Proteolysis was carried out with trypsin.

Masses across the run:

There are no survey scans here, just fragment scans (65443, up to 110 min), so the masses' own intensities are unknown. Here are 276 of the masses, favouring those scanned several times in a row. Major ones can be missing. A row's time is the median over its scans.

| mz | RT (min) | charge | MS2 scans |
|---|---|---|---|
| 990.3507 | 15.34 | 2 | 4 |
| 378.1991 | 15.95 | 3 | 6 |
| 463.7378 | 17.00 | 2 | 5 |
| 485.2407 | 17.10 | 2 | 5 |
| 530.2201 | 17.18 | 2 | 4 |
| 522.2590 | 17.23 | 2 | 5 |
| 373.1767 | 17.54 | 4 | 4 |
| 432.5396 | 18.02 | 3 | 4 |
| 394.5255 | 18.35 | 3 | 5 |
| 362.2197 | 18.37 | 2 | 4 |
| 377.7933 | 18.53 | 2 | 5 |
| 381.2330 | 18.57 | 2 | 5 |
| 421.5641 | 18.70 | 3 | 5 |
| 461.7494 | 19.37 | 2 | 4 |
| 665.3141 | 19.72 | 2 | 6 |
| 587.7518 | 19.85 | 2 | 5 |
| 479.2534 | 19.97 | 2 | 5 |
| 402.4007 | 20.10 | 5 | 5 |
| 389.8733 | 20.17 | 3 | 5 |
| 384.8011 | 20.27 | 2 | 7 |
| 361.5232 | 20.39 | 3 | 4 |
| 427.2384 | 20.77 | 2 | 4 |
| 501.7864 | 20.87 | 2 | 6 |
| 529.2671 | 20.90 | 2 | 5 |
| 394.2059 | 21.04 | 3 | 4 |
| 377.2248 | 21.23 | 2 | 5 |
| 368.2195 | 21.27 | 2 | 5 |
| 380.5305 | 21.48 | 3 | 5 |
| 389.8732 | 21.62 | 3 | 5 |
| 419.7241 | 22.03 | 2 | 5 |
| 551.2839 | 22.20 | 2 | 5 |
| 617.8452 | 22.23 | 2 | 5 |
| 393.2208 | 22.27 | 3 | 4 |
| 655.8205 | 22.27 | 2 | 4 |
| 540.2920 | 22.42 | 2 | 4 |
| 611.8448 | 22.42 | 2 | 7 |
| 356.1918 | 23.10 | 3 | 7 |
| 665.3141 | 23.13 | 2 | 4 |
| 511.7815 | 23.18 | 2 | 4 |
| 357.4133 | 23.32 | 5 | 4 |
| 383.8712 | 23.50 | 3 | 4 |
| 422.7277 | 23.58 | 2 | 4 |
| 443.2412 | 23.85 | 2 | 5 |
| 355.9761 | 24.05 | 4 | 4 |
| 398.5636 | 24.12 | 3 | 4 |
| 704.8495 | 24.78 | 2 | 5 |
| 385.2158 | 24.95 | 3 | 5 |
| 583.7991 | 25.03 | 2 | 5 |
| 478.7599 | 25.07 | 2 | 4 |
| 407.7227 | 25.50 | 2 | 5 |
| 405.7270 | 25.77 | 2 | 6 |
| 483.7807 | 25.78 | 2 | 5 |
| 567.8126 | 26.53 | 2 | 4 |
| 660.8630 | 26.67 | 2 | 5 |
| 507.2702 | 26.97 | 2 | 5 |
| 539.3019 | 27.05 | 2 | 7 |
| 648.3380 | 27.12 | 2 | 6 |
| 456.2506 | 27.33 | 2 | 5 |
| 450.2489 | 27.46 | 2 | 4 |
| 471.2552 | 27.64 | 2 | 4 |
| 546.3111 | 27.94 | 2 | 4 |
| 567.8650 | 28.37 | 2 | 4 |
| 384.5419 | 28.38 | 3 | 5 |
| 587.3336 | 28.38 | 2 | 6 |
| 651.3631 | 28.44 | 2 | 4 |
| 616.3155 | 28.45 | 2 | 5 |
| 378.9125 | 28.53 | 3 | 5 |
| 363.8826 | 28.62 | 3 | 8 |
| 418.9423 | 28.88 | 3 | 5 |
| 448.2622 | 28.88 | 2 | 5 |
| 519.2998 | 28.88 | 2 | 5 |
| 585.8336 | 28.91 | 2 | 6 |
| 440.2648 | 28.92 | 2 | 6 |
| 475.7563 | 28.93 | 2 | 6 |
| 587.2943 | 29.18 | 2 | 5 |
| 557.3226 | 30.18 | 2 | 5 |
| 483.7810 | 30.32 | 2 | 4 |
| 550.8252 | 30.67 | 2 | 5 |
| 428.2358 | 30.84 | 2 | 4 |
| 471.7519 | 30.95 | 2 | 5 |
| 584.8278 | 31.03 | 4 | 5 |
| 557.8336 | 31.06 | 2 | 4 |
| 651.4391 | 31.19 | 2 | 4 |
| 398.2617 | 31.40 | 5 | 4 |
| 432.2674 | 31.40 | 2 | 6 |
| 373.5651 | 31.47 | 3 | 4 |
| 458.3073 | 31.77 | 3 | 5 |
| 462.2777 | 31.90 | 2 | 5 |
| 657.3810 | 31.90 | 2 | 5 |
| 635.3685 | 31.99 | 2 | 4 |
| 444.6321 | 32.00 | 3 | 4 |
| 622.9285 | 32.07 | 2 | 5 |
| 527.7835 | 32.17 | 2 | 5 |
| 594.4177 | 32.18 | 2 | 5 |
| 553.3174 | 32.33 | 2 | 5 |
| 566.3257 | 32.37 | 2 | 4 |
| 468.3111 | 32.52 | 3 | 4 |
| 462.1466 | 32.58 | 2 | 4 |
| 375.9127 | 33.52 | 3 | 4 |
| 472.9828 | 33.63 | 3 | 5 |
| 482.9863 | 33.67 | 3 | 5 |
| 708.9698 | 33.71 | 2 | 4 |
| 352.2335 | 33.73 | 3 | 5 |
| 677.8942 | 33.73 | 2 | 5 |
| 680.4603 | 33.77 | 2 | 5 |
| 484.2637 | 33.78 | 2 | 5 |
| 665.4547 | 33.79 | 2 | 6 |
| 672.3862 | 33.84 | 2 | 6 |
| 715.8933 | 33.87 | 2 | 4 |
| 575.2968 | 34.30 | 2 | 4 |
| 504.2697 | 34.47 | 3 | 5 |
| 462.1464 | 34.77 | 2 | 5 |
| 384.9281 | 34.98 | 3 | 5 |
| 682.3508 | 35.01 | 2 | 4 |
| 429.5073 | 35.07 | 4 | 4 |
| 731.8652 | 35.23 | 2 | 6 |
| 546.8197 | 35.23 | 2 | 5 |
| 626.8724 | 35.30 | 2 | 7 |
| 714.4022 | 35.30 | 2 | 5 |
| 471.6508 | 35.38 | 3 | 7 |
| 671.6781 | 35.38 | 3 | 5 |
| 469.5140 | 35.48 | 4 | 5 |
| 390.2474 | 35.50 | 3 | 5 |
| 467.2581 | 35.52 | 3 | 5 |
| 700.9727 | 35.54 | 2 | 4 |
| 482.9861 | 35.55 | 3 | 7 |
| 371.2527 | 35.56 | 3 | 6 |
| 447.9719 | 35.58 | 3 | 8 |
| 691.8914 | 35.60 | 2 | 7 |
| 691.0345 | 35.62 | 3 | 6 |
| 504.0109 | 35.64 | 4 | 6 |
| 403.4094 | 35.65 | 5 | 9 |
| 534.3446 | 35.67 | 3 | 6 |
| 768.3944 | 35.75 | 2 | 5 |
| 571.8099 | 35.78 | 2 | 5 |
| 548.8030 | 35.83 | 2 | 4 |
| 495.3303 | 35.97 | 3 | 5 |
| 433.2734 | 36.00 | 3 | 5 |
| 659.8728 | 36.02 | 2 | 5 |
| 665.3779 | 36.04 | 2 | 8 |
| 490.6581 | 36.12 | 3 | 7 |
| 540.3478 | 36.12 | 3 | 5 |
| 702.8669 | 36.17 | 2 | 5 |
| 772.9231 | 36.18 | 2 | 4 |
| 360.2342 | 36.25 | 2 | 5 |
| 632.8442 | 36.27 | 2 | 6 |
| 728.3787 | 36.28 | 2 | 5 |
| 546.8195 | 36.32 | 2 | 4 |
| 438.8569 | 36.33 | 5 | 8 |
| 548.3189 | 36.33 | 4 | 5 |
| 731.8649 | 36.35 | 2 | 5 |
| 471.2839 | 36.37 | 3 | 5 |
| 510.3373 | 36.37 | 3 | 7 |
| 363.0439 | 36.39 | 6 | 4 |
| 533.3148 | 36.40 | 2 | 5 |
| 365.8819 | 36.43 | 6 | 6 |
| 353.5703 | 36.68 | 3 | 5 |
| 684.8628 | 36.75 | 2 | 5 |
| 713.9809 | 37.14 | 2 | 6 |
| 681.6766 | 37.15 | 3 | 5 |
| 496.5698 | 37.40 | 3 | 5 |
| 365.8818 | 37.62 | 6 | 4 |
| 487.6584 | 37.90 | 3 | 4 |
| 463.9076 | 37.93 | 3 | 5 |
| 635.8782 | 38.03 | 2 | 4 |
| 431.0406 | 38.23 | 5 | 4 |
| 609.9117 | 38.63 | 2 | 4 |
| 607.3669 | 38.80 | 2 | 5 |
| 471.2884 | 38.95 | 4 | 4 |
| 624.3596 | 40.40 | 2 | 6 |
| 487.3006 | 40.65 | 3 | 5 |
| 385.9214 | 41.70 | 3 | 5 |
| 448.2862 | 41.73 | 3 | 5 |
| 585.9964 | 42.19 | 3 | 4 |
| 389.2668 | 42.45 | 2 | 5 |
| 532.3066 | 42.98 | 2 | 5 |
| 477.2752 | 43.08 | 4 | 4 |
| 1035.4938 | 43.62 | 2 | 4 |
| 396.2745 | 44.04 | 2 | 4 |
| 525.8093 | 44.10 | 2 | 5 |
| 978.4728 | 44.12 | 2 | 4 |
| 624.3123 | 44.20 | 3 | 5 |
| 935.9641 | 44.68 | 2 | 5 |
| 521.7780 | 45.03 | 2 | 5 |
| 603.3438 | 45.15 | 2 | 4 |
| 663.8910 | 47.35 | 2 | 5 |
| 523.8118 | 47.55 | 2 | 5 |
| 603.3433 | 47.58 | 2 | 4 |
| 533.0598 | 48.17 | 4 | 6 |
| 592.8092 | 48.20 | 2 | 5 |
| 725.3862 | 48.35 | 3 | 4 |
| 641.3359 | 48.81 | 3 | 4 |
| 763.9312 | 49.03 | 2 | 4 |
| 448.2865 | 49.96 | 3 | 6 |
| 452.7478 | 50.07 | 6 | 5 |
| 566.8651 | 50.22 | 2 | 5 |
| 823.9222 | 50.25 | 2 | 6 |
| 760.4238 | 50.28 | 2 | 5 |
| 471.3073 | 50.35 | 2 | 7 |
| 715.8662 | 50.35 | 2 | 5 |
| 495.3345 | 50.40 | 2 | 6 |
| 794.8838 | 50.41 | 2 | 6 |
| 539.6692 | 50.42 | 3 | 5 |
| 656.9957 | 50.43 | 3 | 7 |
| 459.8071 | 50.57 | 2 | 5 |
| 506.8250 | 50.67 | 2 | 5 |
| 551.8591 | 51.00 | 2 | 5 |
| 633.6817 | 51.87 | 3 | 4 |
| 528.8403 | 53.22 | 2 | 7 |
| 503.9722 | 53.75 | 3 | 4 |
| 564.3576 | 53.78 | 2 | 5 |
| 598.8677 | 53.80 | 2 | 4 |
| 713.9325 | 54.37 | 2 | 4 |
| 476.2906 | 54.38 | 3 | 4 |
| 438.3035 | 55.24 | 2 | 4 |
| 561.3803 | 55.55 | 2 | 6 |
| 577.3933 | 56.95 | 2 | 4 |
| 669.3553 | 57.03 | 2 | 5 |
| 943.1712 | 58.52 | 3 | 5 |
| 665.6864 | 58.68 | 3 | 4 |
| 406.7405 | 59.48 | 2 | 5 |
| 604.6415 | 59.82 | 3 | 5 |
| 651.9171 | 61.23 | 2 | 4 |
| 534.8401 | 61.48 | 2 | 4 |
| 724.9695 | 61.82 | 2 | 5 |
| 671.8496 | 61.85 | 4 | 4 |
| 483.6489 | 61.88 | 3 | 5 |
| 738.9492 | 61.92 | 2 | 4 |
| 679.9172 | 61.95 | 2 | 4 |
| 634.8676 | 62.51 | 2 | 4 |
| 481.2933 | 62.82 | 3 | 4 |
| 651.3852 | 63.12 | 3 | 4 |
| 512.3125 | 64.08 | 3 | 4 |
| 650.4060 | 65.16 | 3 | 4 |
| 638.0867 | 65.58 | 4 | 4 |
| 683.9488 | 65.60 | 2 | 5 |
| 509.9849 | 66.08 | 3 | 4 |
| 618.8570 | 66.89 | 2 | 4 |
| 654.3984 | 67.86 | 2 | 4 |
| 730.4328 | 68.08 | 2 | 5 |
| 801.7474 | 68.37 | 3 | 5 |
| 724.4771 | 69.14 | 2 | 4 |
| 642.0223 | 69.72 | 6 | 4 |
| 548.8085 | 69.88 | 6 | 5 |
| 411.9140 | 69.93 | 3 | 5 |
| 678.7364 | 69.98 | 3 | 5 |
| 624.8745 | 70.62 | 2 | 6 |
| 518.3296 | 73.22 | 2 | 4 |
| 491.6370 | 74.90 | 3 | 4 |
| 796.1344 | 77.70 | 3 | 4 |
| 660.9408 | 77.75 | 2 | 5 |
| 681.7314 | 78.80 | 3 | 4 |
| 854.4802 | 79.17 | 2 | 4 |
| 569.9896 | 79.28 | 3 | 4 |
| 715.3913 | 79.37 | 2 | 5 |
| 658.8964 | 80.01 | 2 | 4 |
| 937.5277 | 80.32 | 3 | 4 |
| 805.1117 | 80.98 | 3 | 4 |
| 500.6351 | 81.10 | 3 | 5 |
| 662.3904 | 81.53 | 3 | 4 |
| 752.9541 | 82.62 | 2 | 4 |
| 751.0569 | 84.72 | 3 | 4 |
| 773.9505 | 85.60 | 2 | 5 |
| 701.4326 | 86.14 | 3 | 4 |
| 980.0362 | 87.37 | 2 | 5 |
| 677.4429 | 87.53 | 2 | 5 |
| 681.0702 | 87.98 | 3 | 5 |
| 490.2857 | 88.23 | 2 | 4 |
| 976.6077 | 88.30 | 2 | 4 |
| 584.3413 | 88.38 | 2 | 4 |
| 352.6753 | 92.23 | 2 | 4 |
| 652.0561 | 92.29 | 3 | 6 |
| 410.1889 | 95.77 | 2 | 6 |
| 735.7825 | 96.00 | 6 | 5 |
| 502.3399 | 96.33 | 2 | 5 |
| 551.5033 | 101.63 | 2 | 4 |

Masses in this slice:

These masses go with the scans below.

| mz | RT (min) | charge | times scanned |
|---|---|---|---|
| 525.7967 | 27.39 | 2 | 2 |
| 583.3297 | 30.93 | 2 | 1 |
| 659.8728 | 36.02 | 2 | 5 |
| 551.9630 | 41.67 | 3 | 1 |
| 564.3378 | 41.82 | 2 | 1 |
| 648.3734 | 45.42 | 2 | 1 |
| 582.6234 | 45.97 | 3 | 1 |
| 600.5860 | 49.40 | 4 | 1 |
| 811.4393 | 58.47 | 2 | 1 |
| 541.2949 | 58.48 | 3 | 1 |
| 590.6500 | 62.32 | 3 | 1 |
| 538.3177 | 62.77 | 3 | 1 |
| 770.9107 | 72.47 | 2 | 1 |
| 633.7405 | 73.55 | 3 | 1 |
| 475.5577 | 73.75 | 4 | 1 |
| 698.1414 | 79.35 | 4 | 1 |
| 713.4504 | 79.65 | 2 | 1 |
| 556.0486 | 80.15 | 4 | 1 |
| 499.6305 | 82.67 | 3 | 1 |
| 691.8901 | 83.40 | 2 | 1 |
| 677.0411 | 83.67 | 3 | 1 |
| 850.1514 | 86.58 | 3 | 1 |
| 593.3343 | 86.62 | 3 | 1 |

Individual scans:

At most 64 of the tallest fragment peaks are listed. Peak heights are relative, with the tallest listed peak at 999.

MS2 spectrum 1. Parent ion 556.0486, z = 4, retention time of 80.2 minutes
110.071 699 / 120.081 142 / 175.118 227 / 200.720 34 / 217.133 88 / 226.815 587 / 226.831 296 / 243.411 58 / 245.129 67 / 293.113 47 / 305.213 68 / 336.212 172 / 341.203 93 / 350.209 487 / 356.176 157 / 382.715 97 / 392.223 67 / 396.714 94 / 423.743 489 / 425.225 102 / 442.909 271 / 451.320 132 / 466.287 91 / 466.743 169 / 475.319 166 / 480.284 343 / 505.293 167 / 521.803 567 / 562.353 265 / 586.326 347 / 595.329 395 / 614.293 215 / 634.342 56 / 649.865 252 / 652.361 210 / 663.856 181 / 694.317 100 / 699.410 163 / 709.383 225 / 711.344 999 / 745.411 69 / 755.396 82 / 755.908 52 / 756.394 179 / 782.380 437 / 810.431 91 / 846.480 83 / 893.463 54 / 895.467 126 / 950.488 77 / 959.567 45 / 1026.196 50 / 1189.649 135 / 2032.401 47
Candidate: (tmtpro)-GISHFITEHIAPFYER
Probability: 99%
Fragment annotation: 110.071 imm H, 120.081 imm F, 175.118 y1, 217.133 internal-PF-CO, 245.129 internal-PF, 293.113 internal-YE, 305.213 tag ion, 341.203 b4-H2O^2, 350.209 b4^2, 356.176 y5^2, 423.743 b5^2, 442.909 b9^3, 475.319 b2, 480.284 b6^2, 521.803 b7-H2O^2, 562.353 b3, 586.326 b8-H2O^2, 595.329 b8^2, 614.293 y4, 663.856 b9^2, 694.317 y5-NH3, 699.410 b4, 711.344 y5, 782.380 y6, 846.480 b5, 895.467 y7, 959.567 b6, 1189.649 b8

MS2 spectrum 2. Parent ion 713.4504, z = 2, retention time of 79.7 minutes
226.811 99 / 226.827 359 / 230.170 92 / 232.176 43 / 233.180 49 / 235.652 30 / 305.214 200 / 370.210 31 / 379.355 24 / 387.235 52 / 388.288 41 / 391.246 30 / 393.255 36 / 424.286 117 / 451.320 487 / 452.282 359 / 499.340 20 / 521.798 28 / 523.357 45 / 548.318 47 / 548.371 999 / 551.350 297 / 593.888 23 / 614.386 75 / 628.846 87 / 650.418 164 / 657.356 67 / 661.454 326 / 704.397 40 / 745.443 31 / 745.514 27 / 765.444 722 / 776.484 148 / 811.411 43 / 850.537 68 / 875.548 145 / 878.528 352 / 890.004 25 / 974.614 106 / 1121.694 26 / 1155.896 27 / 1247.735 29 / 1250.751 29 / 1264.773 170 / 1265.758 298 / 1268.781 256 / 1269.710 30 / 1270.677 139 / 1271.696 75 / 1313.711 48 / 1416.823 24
Candidate: (tmtpro)-FVVDLPK(tmtpro)
Probability: 99%
Fragment annotation: 305.214 tag ion, 424.286 a1, 451.320 y1, 452.282 b1, 523.357 a2, 548.371 y2, 551.350 b2, 650.418 b3, 661.454 y3, 765.444 b4, 776.484 y4, 850.537 a5, 875.548 y5, 878.528 b5, 974.614 y6

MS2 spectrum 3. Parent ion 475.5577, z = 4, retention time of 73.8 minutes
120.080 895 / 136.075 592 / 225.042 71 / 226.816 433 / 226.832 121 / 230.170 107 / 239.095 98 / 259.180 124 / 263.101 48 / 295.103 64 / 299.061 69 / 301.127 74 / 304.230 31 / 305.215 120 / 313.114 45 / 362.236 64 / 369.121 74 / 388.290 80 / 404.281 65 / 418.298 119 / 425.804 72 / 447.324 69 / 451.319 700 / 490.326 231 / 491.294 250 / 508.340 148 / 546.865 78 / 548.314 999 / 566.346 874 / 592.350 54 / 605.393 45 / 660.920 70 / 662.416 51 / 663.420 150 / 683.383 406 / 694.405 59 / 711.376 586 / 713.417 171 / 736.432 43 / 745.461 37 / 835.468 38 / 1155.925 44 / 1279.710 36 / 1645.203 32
Candidate: (tmtpro)-LK(tmtpro)ELIDAGK(tmtpro)
Probability: 99%
Fragment annotation: 305.215 tag ion, 418.298 b1, 425.804 b2^2, 451.319 y1, 490.326 b3^2, 508.340 y2, 546.865 b4^2, 660.920 b6^2, 694.405 y4

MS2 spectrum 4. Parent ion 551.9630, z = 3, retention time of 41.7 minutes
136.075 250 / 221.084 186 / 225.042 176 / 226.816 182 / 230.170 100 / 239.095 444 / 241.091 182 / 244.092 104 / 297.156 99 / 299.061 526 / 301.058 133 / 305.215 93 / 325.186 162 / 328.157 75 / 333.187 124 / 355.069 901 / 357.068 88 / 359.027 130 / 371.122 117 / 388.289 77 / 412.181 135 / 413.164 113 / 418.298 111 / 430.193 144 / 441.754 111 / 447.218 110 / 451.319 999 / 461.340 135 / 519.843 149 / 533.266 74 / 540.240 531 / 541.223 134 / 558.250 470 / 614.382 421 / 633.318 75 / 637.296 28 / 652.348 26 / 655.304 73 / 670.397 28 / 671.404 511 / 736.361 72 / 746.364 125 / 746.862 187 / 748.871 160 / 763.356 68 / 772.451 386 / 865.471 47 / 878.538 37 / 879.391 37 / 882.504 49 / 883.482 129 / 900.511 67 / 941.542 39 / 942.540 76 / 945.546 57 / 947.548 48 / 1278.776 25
Candidate: QSVDQPVQTGYK(tmtpro)
Probability: 99%
Fragment annotation: 136.075 imm Y, 244.092 internal-DQ, 297.156 b3-H2O, 305.215 tag ion, 325.186 internal-QPV, 412.181 b4-H2O, 413.164 b4-NH3, 430.193 b4, 441.754 y5-H2O^2, 451.319 y1, 540.240 b5-H2O, 541.223 b5-NH3, 558.250 b5, 614.382 y2, 637.296 b6-H2O, 655.304 b6, 671.404 y3, 736.361 b7-H2O, 772.451 y4, 882.504 y5-H2O, 883.482 y5-NH3, 900.511 y5

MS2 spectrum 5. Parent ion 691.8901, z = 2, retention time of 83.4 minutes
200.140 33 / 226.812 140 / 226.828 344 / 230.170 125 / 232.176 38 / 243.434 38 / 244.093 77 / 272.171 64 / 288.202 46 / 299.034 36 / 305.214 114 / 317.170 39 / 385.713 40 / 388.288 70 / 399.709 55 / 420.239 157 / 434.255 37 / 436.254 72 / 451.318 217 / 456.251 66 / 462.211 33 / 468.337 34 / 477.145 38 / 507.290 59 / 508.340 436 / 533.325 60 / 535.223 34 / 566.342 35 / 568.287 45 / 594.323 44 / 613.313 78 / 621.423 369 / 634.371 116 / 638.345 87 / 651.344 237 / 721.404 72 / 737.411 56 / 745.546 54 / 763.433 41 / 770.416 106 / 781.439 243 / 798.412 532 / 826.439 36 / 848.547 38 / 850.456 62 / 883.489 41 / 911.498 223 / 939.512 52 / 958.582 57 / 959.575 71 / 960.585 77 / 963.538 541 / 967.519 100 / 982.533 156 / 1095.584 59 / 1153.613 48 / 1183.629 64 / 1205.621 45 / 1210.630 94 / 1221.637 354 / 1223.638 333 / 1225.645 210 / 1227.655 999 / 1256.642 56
Candidate: (tmtpro)-DLTFWQLR
Probability: 98%
Fragment annotation: 288.202 y2, 305.214 tag ion, 420.239 b1, 533.325 b2, 634.371 b3, 763.433 b4-H2O, 781.439 b4, 850.456 y6, 963.538 y7, 967.519 b5, 1095.584 b6

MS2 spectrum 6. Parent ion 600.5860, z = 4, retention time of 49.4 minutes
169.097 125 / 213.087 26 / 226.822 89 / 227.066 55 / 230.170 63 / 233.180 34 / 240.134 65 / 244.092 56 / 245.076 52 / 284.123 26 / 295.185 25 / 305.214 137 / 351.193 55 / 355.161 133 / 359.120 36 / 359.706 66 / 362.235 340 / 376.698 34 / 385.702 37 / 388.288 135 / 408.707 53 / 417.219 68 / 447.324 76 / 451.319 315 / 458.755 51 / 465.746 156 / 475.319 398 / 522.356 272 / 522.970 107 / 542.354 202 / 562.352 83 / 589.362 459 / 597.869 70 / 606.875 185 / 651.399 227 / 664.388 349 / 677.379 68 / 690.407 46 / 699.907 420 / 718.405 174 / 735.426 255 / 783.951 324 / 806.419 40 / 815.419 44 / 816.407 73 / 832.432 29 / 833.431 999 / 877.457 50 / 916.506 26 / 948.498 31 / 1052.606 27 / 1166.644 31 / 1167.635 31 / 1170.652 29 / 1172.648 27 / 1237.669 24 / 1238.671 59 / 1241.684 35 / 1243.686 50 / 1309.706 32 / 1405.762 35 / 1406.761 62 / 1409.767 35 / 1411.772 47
Candidate: (tmtpro)-GLNEDPAADEK(tmtpro)EAK(tmtpro)
Probability: 99%
Fragment annotation: 169.097 internal-PA, 213.087 internal-DP, 227.066 internal-ED-H2O, 240.134 internal-PAA, 244.092 internal-NE, 245.076 internal-ED, 284.123 internal-DPA, 305.214 tag ion, 355.161 internal-DPAA, 359.120 internal-NED, 362.235 b1, 447.324 a2, 451.319 y1, 475.319 b2, 522.356 y2, 522.970 y9^3, 542.354 y4^2, 562.352 internal-EK(tmtpro), 589.362 b3, 597.869 y5-H2O^2, 606.875 y5^2, 651.399 y3, 664.388 y6^2, 677.379 internal-DEK(tmtpro), 690.407 a4, 699.907 y7^2, 718.405 b4, 735.426 y8^2, 783.951 y9^2, 806.419 internal-DEK(tmtpro)E, 815.419 b5-H2O, 816.407 b5-NH3, 833.431 b5, 916.506 internal-PAADEK(tmtpro)

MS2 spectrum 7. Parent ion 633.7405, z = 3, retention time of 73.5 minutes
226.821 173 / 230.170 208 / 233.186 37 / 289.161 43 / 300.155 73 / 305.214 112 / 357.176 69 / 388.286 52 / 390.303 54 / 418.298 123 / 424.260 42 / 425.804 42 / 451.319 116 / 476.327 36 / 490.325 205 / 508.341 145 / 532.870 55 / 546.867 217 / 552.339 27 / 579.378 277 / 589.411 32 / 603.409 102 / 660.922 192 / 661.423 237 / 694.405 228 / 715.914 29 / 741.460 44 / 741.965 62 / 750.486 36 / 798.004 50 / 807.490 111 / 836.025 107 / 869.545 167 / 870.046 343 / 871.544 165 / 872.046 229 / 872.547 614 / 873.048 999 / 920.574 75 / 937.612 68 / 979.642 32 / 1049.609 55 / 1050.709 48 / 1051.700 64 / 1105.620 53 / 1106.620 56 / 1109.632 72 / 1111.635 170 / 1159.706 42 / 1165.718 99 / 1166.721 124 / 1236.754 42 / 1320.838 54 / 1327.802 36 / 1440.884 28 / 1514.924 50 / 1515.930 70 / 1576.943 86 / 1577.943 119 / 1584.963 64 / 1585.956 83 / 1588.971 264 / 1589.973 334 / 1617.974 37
Same neutral mass as scan 3, in a different charge state and at about the same time. Recurring here: scan 3's b1, b2^2, b3^2, b4^2, b6^2, y1, y2 and y4.
Candidate: (tmtpro)-LK(tmtpro)ELIDAGK(tmtpro)
Probability: 99%
Fragment annotation: 300.155 internal-IDA, 305.214 tag ion, 357.176 internal-IDAG, 390.303 a1, 418.298 b1, 425.804 b2^2, 451.319 y1, 490.325 b3^2, 508.341 y2, 546.867 b4^2, 579.378 y3, 603.409 b5^2, 660.922 b6^2, 661.423 b6^2+i, 694.405 y4, 741.460 y8^2, 741.965 y8^2+i, 807.490 y5, 920.574 y6, 979.642 b3, 1049.609 y7, 1320.838 b6

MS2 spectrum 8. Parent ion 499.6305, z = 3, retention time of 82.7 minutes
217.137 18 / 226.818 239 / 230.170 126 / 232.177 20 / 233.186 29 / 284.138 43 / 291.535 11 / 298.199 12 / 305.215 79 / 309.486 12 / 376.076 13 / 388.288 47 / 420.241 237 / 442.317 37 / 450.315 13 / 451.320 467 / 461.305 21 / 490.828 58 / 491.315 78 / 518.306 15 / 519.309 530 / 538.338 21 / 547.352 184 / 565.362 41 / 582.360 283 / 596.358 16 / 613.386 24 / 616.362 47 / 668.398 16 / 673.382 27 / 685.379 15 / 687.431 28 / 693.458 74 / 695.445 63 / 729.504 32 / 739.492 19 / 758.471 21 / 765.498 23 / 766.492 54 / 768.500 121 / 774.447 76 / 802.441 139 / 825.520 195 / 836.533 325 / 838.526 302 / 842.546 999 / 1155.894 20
Candidate: (tmtpro)-DVPWLMK(tmtpro)
Probability: 99%
Fragment annotation: 305.215 tag ion, 420.241 b1, 451.320 y1, 491.315 a2, 519.309 b2, 582.360 y2, 616.362 b3, 695.445 y3, 774.447 a4, 802.441 b4

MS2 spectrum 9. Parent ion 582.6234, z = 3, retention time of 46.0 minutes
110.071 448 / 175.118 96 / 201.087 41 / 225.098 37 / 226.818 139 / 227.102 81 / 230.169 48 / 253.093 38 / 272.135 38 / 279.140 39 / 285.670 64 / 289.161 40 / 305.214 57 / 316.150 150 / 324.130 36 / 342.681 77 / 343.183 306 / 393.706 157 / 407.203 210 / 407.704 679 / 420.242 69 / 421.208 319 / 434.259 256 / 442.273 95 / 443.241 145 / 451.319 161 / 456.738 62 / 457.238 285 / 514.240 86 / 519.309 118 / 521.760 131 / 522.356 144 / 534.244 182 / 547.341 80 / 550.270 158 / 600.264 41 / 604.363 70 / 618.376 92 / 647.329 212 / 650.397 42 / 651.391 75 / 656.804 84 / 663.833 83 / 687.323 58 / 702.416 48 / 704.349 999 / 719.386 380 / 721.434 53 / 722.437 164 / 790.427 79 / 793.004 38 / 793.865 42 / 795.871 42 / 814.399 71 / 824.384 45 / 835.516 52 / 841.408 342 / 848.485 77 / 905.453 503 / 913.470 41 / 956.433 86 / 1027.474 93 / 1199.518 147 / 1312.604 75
Candidate: (tmtpro)-EIGDADHGLNMNR
Probability: 99%
Fragment annotation: 110.071 imm H, 175.118 y1, 225.098 internal-DH-CO, 253.093 internal-DH, 272.135 y2-NH3, 289.161 y2, 305.214 tag ion, 324.130 internal-ADH, 421.208 y7^2, 434.259 b1, 514.240 y9^2, 521.760 b7^2, 534.244 y4, 547.341 b2, 550.270 b8^2, 600.264 y11^2, 604.363 b3, 647.329 y5, 656.804 y12^2, 663.833 b10^2, 687.323 y6-NH3, 704.349 y6, 719.386 b4, 790.427 b5, 824.384 y7-NH3, 841.408 y7, 905.453 b6, 956.433 y8, 1027.474 y9, 1199.518 y11, 1312.604 y12
Likely interfering peptide: (tmtpro)-HQDEVLAEAK(tmtpro), 3+, precursor 583.33. Ions: 451.319 y1, 522.356 y2, 722.437 y4, 814.399 b4, 835.516 y5, 913.470 b5

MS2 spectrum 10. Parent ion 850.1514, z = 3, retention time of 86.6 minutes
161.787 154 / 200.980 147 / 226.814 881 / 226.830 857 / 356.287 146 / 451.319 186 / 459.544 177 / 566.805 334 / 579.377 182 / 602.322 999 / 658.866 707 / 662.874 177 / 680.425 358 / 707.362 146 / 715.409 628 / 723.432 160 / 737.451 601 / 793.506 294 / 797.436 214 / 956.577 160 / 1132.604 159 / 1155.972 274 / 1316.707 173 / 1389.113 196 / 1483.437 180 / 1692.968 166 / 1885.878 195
Candidate: (tmtpro)-RGSAQNVDALIYYITQK(tmtpro)
Probability: 99%
Fragment annotation: 451.319 y1, 566.805 b8^2, 579.377 y2, 602.322 b9^2, 658.866 b10^2, 680.425 y3, 715.409 b11^2, 793.506 y4, 956.577 y5, 1132.604 b8, 1316.707 b10

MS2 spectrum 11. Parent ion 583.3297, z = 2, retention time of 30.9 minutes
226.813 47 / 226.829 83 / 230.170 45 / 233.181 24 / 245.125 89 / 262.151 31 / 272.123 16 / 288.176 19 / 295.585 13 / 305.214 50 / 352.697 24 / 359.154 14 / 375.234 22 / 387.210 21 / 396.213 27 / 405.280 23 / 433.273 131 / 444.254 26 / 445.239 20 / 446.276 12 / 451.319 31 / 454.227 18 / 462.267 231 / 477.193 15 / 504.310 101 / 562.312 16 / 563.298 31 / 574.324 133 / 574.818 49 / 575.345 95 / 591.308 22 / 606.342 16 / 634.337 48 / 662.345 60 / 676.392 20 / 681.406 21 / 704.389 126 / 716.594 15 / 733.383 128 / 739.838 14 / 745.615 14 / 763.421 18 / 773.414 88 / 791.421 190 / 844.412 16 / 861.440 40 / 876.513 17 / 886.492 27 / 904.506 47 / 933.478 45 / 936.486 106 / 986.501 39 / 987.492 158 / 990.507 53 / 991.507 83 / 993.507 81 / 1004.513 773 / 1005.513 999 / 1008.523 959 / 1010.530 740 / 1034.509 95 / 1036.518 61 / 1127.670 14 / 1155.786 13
Candidate: (tmtpro)-QAAESISR
Probability: 99%
Fragment annotation: 245.125 y2-NH3, 262.151 y2, 272.123 internal-AAE, 305.214 tag ion, 359.154 internal-AAES, 375.234 y3, 405.280 a1, 433.273 b1, 444.254 y4-H2O, 445.239 y4-NH3, 462.267 y4, 504.310 b2, 574.324 parent-H2O^2, 574.818 parent-NH3^2, 575.345 b3, 591.308 y5, 662.345 y6, 676.392 a4, 704.389 b4, 733.383 y7, 763.421 a5, 773.414 b5-H2O, 791.421 b5, 876.513 a6, 886.492 b6-H2O, 904.506 b6

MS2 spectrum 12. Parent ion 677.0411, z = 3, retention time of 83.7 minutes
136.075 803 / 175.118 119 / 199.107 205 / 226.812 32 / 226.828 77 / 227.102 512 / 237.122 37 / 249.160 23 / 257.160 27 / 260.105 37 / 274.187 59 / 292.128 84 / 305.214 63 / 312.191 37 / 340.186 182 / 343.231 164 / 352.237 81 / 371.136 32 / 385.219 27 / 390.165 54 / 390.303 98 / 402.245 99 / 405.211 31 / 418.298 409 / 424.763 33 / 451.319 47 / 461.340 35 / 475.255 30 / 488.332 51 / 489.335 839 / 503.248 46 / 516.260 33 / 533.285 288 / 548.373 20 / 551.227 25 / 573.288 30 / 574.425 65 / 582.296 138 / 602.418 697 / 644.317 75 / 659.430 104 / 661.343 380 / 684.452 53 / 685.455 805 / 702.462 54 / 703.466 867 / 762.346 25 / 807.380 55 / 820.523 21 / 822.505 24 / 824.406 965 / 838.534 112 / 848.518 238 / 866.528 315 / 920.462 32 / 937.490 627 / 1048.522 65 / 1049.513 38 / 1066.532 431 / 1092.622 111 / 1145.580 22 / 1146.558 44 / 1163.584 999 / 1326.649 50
Candidate: (tmtpro)-LAITYPEIYQMQVR
Probability: 99%
Fragment annotation: 136.075 imm Y, 175.118 y1, 199.107 internal-PE-CO, 227.102 internal-PE, 257.160 y2-NH3, 260.105 internal-QM, 274.187 y2, 292.128 internal-YQ, 305.214 tag ion, 340.186 internal-PEI, 385.219 y3-NH3, 390.165 internal-YPE, 390.303 a1, 402.245 y3, 405.211 internal-IYQ, 418.298 b1, 461.340 a2, 475.255 internal-ITYP, 489.335 b2, 503.248 internal-YPEI, 516.260 y4-NH3, 533.285 y4, 551.227 internal-YQMQ, 573.288 y9-H2O^2, 574.425 a3, 582.296 y9^2, 602.418 b3, 644.317 y5-NH3, 661.343 y5, 685.455 b4-H2O, 703.466 b4, 762.346 internal-PEIYQM, 807.380 y6-NH3, 824.406 y6, 838.534 a5, 848.518 b5-H2O, 866.528 b5, 920.462 y7-NH3, 937.490 y7, 1048.522 y8-H2O, 1049.513 y8-NH3, 1066.532 y8, 1092.622 b7, 1145.580 y9-H2O, 1146.558 y9-NH3, 1163.584 y9, 1326.649 y10

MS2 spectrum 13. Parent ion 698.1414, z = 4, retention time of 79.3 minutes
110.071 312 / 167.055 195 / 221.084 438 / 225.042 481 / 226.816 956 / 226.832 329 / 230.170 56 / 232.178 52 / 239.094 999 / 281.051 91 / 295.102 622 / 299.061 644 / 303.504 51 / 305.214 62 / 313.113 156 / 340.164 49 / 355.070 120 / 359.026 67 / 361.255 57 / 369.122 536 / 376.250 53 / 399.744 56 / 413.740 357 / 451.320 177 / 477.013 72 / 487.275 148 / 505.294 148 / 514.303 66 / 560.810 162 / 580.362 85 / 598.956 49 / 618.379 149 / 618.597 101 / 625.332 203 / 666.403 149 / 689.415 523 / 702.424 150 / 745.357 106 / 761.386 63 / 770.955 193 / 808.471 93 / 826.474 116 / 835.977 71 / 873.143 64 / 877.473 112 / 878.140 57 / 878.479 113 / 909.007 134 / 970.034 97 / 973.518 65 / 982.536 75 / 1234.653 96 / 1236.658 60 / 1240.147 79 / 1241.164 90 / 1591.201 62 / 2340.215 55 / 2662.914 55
Candidate: (tmtpro)-AQ(deam)IAHFFEHYK(tmtpro)DLEK(tmtpro)
Probability: 99%
Fragment annotation: 110.071 imm H, 305.214 tag ion, 376.250 b1, 413.740 b5^2, 451.320 y1, 487.275 b6^2, 505.294 b2, 514.303 y7^3, 560.810 b7^2, 580.362 y2, 618.379 b3, 625.332 b8^2, 689.415 b4, 702.424 y6^2, 770.955 y7^2, 808.471 y4, 826.474 b5, 909.007 y9^2, 982.536 y10^2

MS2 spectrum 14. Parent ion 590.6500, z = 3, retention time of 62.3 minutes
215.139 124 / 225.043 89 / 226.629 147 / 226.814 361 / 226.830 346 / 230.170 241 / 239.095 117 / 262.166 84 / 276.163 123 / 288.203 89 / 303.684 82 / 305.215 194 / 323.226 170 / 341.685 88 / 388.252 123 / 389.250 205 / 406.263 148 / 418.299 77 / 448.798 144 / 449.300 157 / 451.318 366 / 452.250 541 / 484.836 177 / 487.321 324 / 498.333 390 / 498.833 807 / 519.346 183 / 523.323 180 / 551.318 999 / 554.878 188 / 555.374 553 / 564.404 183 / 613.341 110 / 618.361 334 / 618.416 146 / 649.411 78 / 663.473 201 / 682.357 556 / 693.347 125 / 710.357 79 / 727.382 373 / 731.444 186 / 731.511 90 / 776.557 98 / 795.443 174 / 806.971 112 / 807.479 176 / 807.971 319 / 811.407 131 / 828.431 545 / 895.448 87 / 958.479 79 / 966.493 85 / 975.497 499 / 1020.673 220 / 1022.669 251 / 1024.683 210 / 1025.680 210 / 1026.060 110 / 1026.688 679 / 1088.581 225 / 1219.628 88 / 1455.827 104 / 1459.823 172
Candidate: (tmtpro)-M(ox)VMLFTNSHTIR
Probability: 99%
Fragment annotation: 288.203 y2, 305.215 tag ion, 389.250 y3, 452.250 b1, 487.321 b2-CH4SO, 523.323 a2, 551.318 b2, 613.341 y5, 618.361 b3-CH4SO, 682.357 b3, 710.357 y6-NH3, 727.382 y6, 731.444 b4-CH4SO, 795.443 b4, 811.407 y7-NH3, 828.431 y7, 958.479 y8-NH3, 975.497 y8, 1088.581 y9, 1219.628 y10

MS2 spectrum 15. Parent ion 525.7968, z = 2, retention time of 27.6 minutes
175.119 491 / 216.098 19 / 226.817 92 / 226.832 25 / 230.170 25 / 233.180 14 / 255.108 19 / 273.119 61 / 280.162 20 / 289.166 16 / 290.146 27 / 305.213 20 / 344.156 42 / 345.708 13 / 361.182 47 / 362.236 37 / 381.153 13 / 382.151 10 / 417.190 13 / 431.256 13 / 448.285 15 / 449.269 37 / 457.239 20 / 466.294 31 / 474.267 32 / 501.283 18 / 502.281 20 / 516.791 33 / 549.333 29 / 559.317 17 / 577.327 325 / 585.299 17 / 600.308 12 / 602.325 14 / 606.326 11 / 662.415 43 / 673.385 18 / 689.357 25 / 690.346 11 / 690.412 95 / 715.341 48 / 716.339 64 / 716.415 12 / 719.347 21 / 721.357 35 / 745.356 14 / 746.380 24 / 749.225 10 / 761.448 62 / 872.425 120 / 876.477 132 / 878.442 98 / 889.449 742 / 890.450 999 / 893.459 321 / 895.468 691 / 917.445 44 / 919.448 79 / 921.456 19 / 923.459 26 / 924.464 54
Candidate: (tmtpro)-GSQIADR
Probability: 99%
Fragment annotation: 175.119 y1, 273.119 y2-NH3, 290.146 y2, 305.213 tag ion, 344.156 y3-NH3, 361.182 y3, 362.236 b1, 431.256 b2-H2O, 449.269 b2, 457.239 y4-NH3, 474.267 y4, 516.791 parent-H2O^2, 549.333 a3, 559.317 b3-H2O, 577.327 b3, 585.299 y5-NH3, 602.325 y5, 662.415 a4, 673.385 b4-NH3, 689.357 y6, 690.412 b4, 761.448 b5, 876.477 b6

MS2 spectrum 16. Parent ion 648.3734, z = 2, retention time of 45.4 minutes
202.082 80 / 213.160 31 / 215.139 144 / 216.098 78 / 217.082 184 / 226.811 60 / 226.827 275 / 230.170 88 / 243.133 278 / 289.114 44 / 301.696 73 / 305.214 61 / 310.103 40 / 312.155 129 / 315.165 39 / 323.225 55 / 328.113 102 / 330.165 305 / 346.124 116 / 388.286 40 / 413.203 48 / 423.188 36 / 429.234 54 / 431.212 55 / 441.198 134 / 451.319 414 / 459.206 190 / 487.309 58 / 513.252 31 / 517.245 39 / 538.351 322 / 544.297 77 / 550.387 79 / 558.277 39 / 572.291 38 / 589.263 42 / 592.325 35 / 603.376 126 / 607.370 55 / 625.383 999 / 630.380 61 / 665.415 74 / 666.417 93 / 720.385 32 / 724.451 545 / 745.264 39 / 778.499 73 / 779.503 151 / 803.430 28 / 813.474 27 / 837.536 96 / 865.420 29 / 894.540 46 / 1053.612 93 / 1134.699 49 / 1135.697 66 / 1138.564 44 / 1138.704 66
Candidate: IESELVSSK(tmtpro)
Probability: 99%
Fragment annotation: 213.160 internal-LV, 215.139 a2, 217.082 internal-ES, 243.133 b2, 305.214 tag ion, 312.155 b3-H2O, 328.113 internal-ESE-H2O, 330.165 b3, 346.124 internal-ESE, 429.234 internal-SELV, 431.212 a4, 441.198 b4-H2O, 451.319 y1, 459.206 b4, 538.351 y2, 544.297 a5, 572.291 b5, 607.370 y3-H2O, 625.383 y3, 724.451 y4, 837.536 y5, 1053.612 y7

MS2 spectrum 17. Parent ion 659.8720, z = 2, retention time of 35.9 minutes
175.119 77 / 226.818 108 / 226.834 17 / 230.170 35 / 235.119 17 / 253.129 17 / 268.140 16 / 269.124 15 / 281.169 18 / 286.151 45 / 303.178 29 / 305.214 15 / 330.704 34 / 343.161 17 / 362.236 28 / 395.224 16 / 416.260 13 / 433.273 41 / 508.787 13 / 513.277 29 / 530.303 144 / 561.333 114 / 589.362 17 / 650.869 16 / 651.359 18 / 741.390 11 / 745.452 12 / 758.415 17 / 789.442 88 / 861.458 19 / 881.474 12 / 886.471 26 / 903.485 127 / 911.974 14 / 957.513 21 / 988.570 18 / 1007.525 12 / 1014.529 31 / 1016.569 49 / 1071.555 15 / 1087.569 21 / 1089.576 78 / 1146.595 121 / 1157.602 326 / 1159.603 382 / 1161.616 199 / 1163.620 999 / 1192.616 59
Candidate: (tmtpro)-GAQVENIQR
Probability: 99%
Fragment annotation: 175.119 y1, 286.151 y2-NH3, 303.178 y2, 305.214 tag ion, 343.161 internal-VEN, 362.236 b1, 416.260 y3, 433.273 b2, 513.277 y4-NH3, 530.303 y4, 561.333 b3, 650.869 parent-H2O^2, 651.359 parent-NH3^2, 741.390 y6-NH3, 758.415 y6, 789.442 b5, 886.471 y7, 903.485 b6, 957.513 y8, 988.570 a7, 1016.569 b7

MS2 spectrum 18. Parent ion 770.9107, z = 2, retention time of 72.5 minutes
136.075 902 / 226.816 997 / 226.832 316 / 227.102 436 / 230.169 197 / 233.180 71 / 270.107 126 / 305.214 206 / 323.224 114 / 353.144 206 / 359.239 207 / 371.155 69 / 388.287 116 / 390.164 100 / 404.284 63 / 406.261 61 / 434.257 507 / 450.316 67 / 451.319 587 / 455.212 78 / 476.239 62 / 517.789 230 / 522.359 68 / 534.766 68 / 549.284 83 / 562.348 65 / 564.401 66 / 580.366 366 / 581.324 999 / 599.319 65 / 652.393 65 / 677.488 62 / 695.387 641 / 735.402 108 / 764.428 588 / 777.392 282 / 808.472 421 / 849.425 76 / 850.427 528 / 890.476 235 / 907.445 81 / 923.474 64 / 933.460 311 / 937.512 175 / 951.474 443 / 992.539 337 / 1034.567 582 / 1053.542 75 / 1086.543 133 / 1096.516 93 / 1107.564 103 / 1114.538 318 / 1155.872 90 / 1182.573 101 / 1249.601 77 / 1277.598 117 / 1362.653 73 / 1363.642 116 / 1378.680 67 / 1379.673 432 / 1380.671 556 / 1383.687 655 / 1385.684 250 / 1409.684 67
Candidate: (tmtpro)-EDLDLYEAIR
Probability: 99%
Fragment annotation: 136.075 imm Y, 305.214 tag ion, 359.239 y3, 406.261 a1, 434.257 b1, 549.284 b2, 764.428 y6, 777.392 b4, 890.476 b5, 992.539 y8, 1053.542 b6, 1107.564 y9, 1182.573 b7
Likely interfering peptide: (tmtpro)-EFPGDTYYPEIDEK(tmtpro), 3+, precursor 771.06. Ions: 451.319 y1, 581.324 b2, 695.387 y3, 735.402 b4, 808.472 y4, 850.427 b5, 937.512 y5, 951.474 b6, 1034.567 y6, 1114.538 b7, 1277.598 b8

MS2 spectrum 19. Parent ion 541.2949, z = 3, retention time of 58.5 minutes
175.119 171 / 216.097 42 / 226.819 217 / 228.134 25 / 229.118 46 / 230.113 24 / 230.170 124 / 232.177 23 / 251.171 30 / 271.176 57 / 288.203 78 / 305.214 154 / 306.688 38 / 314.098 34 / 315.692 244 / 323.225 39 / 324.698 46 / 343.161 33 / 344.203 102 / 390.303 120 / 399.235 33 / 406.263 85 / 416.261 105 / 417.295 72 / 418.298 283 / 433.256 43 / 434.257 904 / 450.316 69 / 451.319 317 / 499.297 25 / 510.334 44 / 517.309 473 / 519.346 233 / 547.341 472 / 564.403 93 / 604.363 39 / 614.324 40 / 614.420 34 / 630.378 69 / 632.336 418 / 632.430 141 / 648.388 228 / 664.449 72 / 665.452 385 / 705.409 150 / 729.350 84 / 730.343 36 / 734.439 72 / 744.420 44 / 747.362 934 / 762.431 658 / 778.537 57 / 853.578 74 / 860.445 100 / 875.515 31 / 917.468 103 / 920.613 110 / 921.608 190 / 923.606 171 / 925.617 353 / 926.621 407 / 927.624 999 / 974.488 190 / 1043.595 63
Candidate: (tmtpro)-EITGGLDDTQLR
Probability: 99%
Fragment annotation: 175.119 y1, 216.097 internal-TGG, 228.134 internal-GGL, 229.118 internal-LD, 230.113 internal-TQ, 271.176 y2-NH3, 288.203 y2, 305.214 tag ion, 343.161 internal-GGLD, 399.235 y3-NH3, 406.263 a1, 416.261 y3, 434.257 b1, 499.297 y4-H2O, 517.309 y4, 519.346 a2, 547.341 b2, 614.324 y5-H2O, 630.378 b3-H2O, 632.336 y5, 648.388 b3, 705.409 b4, 729.350 y6-H2O, 730.343 y6-NH3, 734.439 a5, 744.420 b5-H2O, 747.362 y6, 762.431 b5, 860.445 y7, 875.515 b6, 917.468 y8, 974.488 y9

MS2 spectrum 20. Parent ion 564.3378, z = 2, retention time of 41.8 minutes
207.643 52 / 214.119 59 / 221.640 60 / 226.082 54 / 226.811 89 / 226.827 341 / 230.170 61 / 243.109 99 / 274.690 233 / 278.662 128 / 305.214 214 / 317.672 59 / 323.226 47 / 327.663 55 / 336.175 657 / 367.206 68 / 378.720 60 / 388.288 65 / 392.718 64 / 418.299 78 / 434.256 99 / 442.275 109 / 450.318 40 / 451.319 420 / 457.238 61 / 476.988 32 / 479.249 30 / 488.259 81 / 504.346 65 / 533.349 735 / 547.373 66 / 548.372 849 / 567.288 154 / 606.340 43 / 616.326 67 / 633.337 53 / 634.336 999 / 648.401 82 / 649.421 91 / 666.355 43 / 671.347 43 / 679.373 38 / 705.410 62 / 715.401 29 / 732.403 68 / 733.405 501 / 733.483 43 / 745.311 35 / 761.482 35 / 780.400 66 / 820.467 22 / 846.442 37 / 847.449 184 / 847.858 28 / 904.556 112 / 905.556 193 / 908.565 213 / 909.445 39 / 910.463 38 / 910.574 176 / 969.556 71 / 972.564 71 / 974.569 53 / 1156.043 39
Candidate: no confident match
Part of the spectrum fits: (tmtpro)-HNDLENVGYTAR, 3+, precursor 564.96. Ions: 567.288 y5, 666.355 y6, 671.347 b3, 780.400 y7, 909.445 y8

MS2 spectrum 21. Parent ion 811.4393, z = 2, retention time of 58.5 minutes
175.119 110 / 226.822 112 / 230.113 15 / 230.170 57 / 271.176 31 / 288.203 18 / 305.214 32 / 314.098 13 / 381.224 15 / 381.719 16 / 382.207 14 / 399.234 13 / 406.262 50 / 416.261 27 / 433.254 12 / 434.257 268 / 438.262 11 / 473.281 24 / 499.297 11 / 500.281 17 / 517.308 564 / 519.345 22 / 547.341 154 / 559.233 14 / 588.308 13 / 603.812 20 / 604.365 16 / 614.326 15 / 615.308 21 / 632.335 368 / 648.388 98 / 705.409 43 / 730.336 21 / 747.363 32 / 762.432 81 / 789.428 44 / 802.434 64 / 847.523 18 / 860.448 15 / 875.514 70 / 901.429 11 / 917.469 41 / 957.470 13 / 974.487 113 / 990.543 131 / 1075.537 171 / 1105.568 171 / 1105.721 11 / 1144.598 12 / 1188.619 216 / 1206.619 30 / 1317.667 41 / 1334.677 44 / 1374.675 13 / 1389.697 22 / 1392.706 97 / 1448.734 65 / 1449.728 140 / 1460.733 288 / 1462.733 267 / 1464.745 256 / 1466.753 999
Same neutral mass as scan 19, at another charge and at about the same time. Recurring here: scan 19's y2, y3, y4, y5, y6, y7, y8 and y9.
Candidate: (tmtpro)-EITGGLDDTQLR
Probability: 99%
Fragment annotation: 175.119 y1, 230.113 internal-TQ, 271.176 y2-NH3, 288.203 y2, 305.214 tag ion, 399.234 y3-NH3, 406.262 a1, 416.261 y3, 434.257 b1, 499.297 y4-H2O, 500.281 y4-NH3, 517.308 y4, 519.345 a2, 547.341 b2, 614.326 y5-H2O, 615.308 y5-NH3, 632.335 y5, 648.388 b3, 705.409 b4, 730.336 y6-NH3, 747.363 y6, 762.432 b5, 802.434 parent-H2O^2, 847.523 a6, 860.448 y7, 875.514 b6, 917.469 y8, 957.470 y9-NH3, 974.487 y9, 990.543 b7, 1075.537 y10, 1105.568 b8, 1188.619 y11, 1206.619 b9, 1334.677 b10

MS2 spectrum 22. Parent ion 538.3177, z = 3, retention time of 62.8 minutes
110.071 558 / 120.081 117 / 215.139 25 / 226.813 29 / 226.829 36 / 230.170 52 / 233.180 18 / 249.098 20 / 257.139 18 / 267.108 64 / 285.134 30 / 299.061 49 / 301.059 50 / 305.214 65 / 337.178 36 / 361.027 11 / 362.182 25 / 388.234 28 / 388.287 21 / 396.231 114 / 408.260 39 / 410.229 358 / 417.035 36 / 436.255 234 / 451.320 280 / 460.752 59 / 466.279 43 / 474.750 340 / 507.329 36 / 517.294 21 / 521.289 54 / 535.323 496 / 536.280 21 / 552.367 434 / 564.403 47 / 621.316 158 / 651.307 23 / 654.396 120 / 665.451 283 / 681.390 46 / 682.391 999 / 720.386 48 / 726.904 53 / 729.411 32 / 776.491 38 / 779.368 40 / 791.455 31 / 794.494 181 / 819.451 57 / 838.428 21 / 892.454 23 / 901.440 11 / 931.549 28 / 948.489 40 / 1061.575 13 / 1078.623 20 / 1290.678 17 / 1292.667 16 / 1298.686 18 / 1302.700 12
Candidate: (tmtpro)-MVFHEITK(tmtpro)
Probability: 99%
Fragment annotation: 110.071 imm H, 120.081 imm F, 215.139 internal-IT, 249.098 internal-HE-H2O, 257.139 internal-FH-CO, 267.108 internal-HE, 285.134 internal-FH, 305.214 tag ion, 408.260 a1, 410.229 b4^2, 436.255 b1, 451.320 y1, 466.279 y5^2, 474.750 b5^2, 507.329 a2, 535.323 b2, 552.367 y2, 654.396 a3, 665.451 y3, 682.391 b3, 791.455 a4, 794.494 y4, 819.451 b4, 931.549 y5, 948.489 b5, 1061.575 b6, 1078.623 y6
Likely interfering peptide: (tmtpro)-SNDVIQDDVFR, 3+, precursor 537.95. Ions: 536.280 y4, 621.316 b3, 651.307 y5, 720.386 b4, 779.368 y6, 892.454 y7

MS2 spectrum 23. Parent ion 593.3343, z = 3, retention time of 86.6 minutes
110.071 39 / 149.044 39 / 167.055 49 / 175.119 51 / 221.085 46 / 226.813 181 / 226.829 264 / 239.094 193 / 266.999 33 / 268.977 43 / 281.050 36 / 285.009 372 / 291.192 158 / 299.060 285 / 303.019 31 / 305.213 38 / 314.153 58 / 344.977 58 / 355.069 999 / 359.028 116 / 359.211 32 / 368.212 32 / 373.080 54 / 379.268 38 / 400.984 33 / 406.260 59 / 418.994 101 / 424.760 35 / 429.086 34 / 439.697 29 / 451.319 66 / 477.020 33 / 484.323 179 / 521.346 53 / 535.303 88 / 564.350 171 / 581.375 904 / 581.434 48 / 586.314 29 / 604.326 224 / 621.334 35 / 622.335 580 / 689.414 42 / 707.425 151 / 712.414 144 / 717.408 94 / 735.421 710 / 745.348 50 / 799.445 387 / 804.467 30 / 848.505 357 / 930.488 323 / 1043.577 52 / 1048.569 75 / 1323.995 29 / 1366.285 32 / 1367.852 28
Candidate: (tmtpro)-TESILMSMPPLVR
Probability: 99%
Fragment annotation: 175.119 y1, 291.192 y5^2, 305.213 tag ion, 406.260 b1, 484.323 y4, 535.303 b2, 564.350 y5-NH3, 581.375 y5, 604.326 b3-H2O, 622.335 b3, 707.425 a4, 712.414 y6, 717.408 b4-H2O, 735.421 b4, 799.445 y7, 848.505 b5, 930.488 y8, 1043.577 y9, 1048.569 b7-H2O

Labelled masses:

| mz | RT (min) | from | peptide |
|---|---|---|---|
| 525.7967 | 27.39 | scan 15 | (tmtpro)-GSQIADR |
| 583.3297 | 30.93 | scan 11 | (tmtpro)-QAAESISR |
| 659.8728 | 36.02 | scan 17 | (tmtpro)-GAQVENIQR |
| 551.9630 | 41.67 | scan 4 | QSVDQPVQTGYK(tmtpro) |
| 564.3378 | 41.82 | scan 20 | unknown |
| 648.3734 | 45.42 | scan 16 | IESELVSSK(tmtpro) |
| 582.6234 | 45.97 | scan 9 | (tmtpro)-EIGDADHGLNMNR |
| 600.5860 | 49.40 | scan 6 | (tmtpro)-GLNEDPAADEK(tmtpro)EAK(tmtpro) |
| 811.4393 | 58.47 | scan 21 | (tmtpro)-EITGGLDDTQLR |
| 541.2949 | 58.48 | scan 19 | (tmtpro)-EITGGLDDTQLR |
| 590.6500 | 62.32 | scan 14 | (tmtpro)-M(ox)VMLFTNSHTIR |
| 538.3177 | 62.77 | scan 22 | (tmtpro)-MVFHEITK(tmtpro) |
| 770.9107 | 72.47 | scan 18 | (tmtpro)-EDLDLYEAIR |
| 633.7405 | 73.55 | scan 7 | (tmtpro)-LK(tmtpro)ELIDAGK(tmtpro) |
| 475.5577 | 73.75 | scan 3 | (tmtpro)-LK(tmtpro)ELIDAGK(tmtpro) |
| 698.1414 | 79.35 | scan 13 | (tmtpro)-AQ(deam)IAHFFEHYK(tmtpro)DLEK(tmtpro) |
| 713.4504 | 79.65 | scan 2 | (tmtpro)-FVVDLPK(tmtpro) |
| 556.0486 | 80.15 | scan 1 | (tmtpro)-GISHFITEHIAPFYER |
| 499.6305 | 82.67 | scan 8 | (tmtpro)-DVPWLMK(tmtpro) |
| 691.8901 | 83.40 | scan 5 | (tmtpro)-DLTFWQLR |
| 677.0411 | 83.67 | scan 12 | (tmtpro)-LAITYPEIYQMQVR |
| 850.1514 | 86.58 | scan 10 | (tmtpro)-RGSAQNVDALIYYITQK(tmtpro) |
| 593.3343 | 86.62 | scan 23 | (tmtpro)-TESILMSMPPLVR |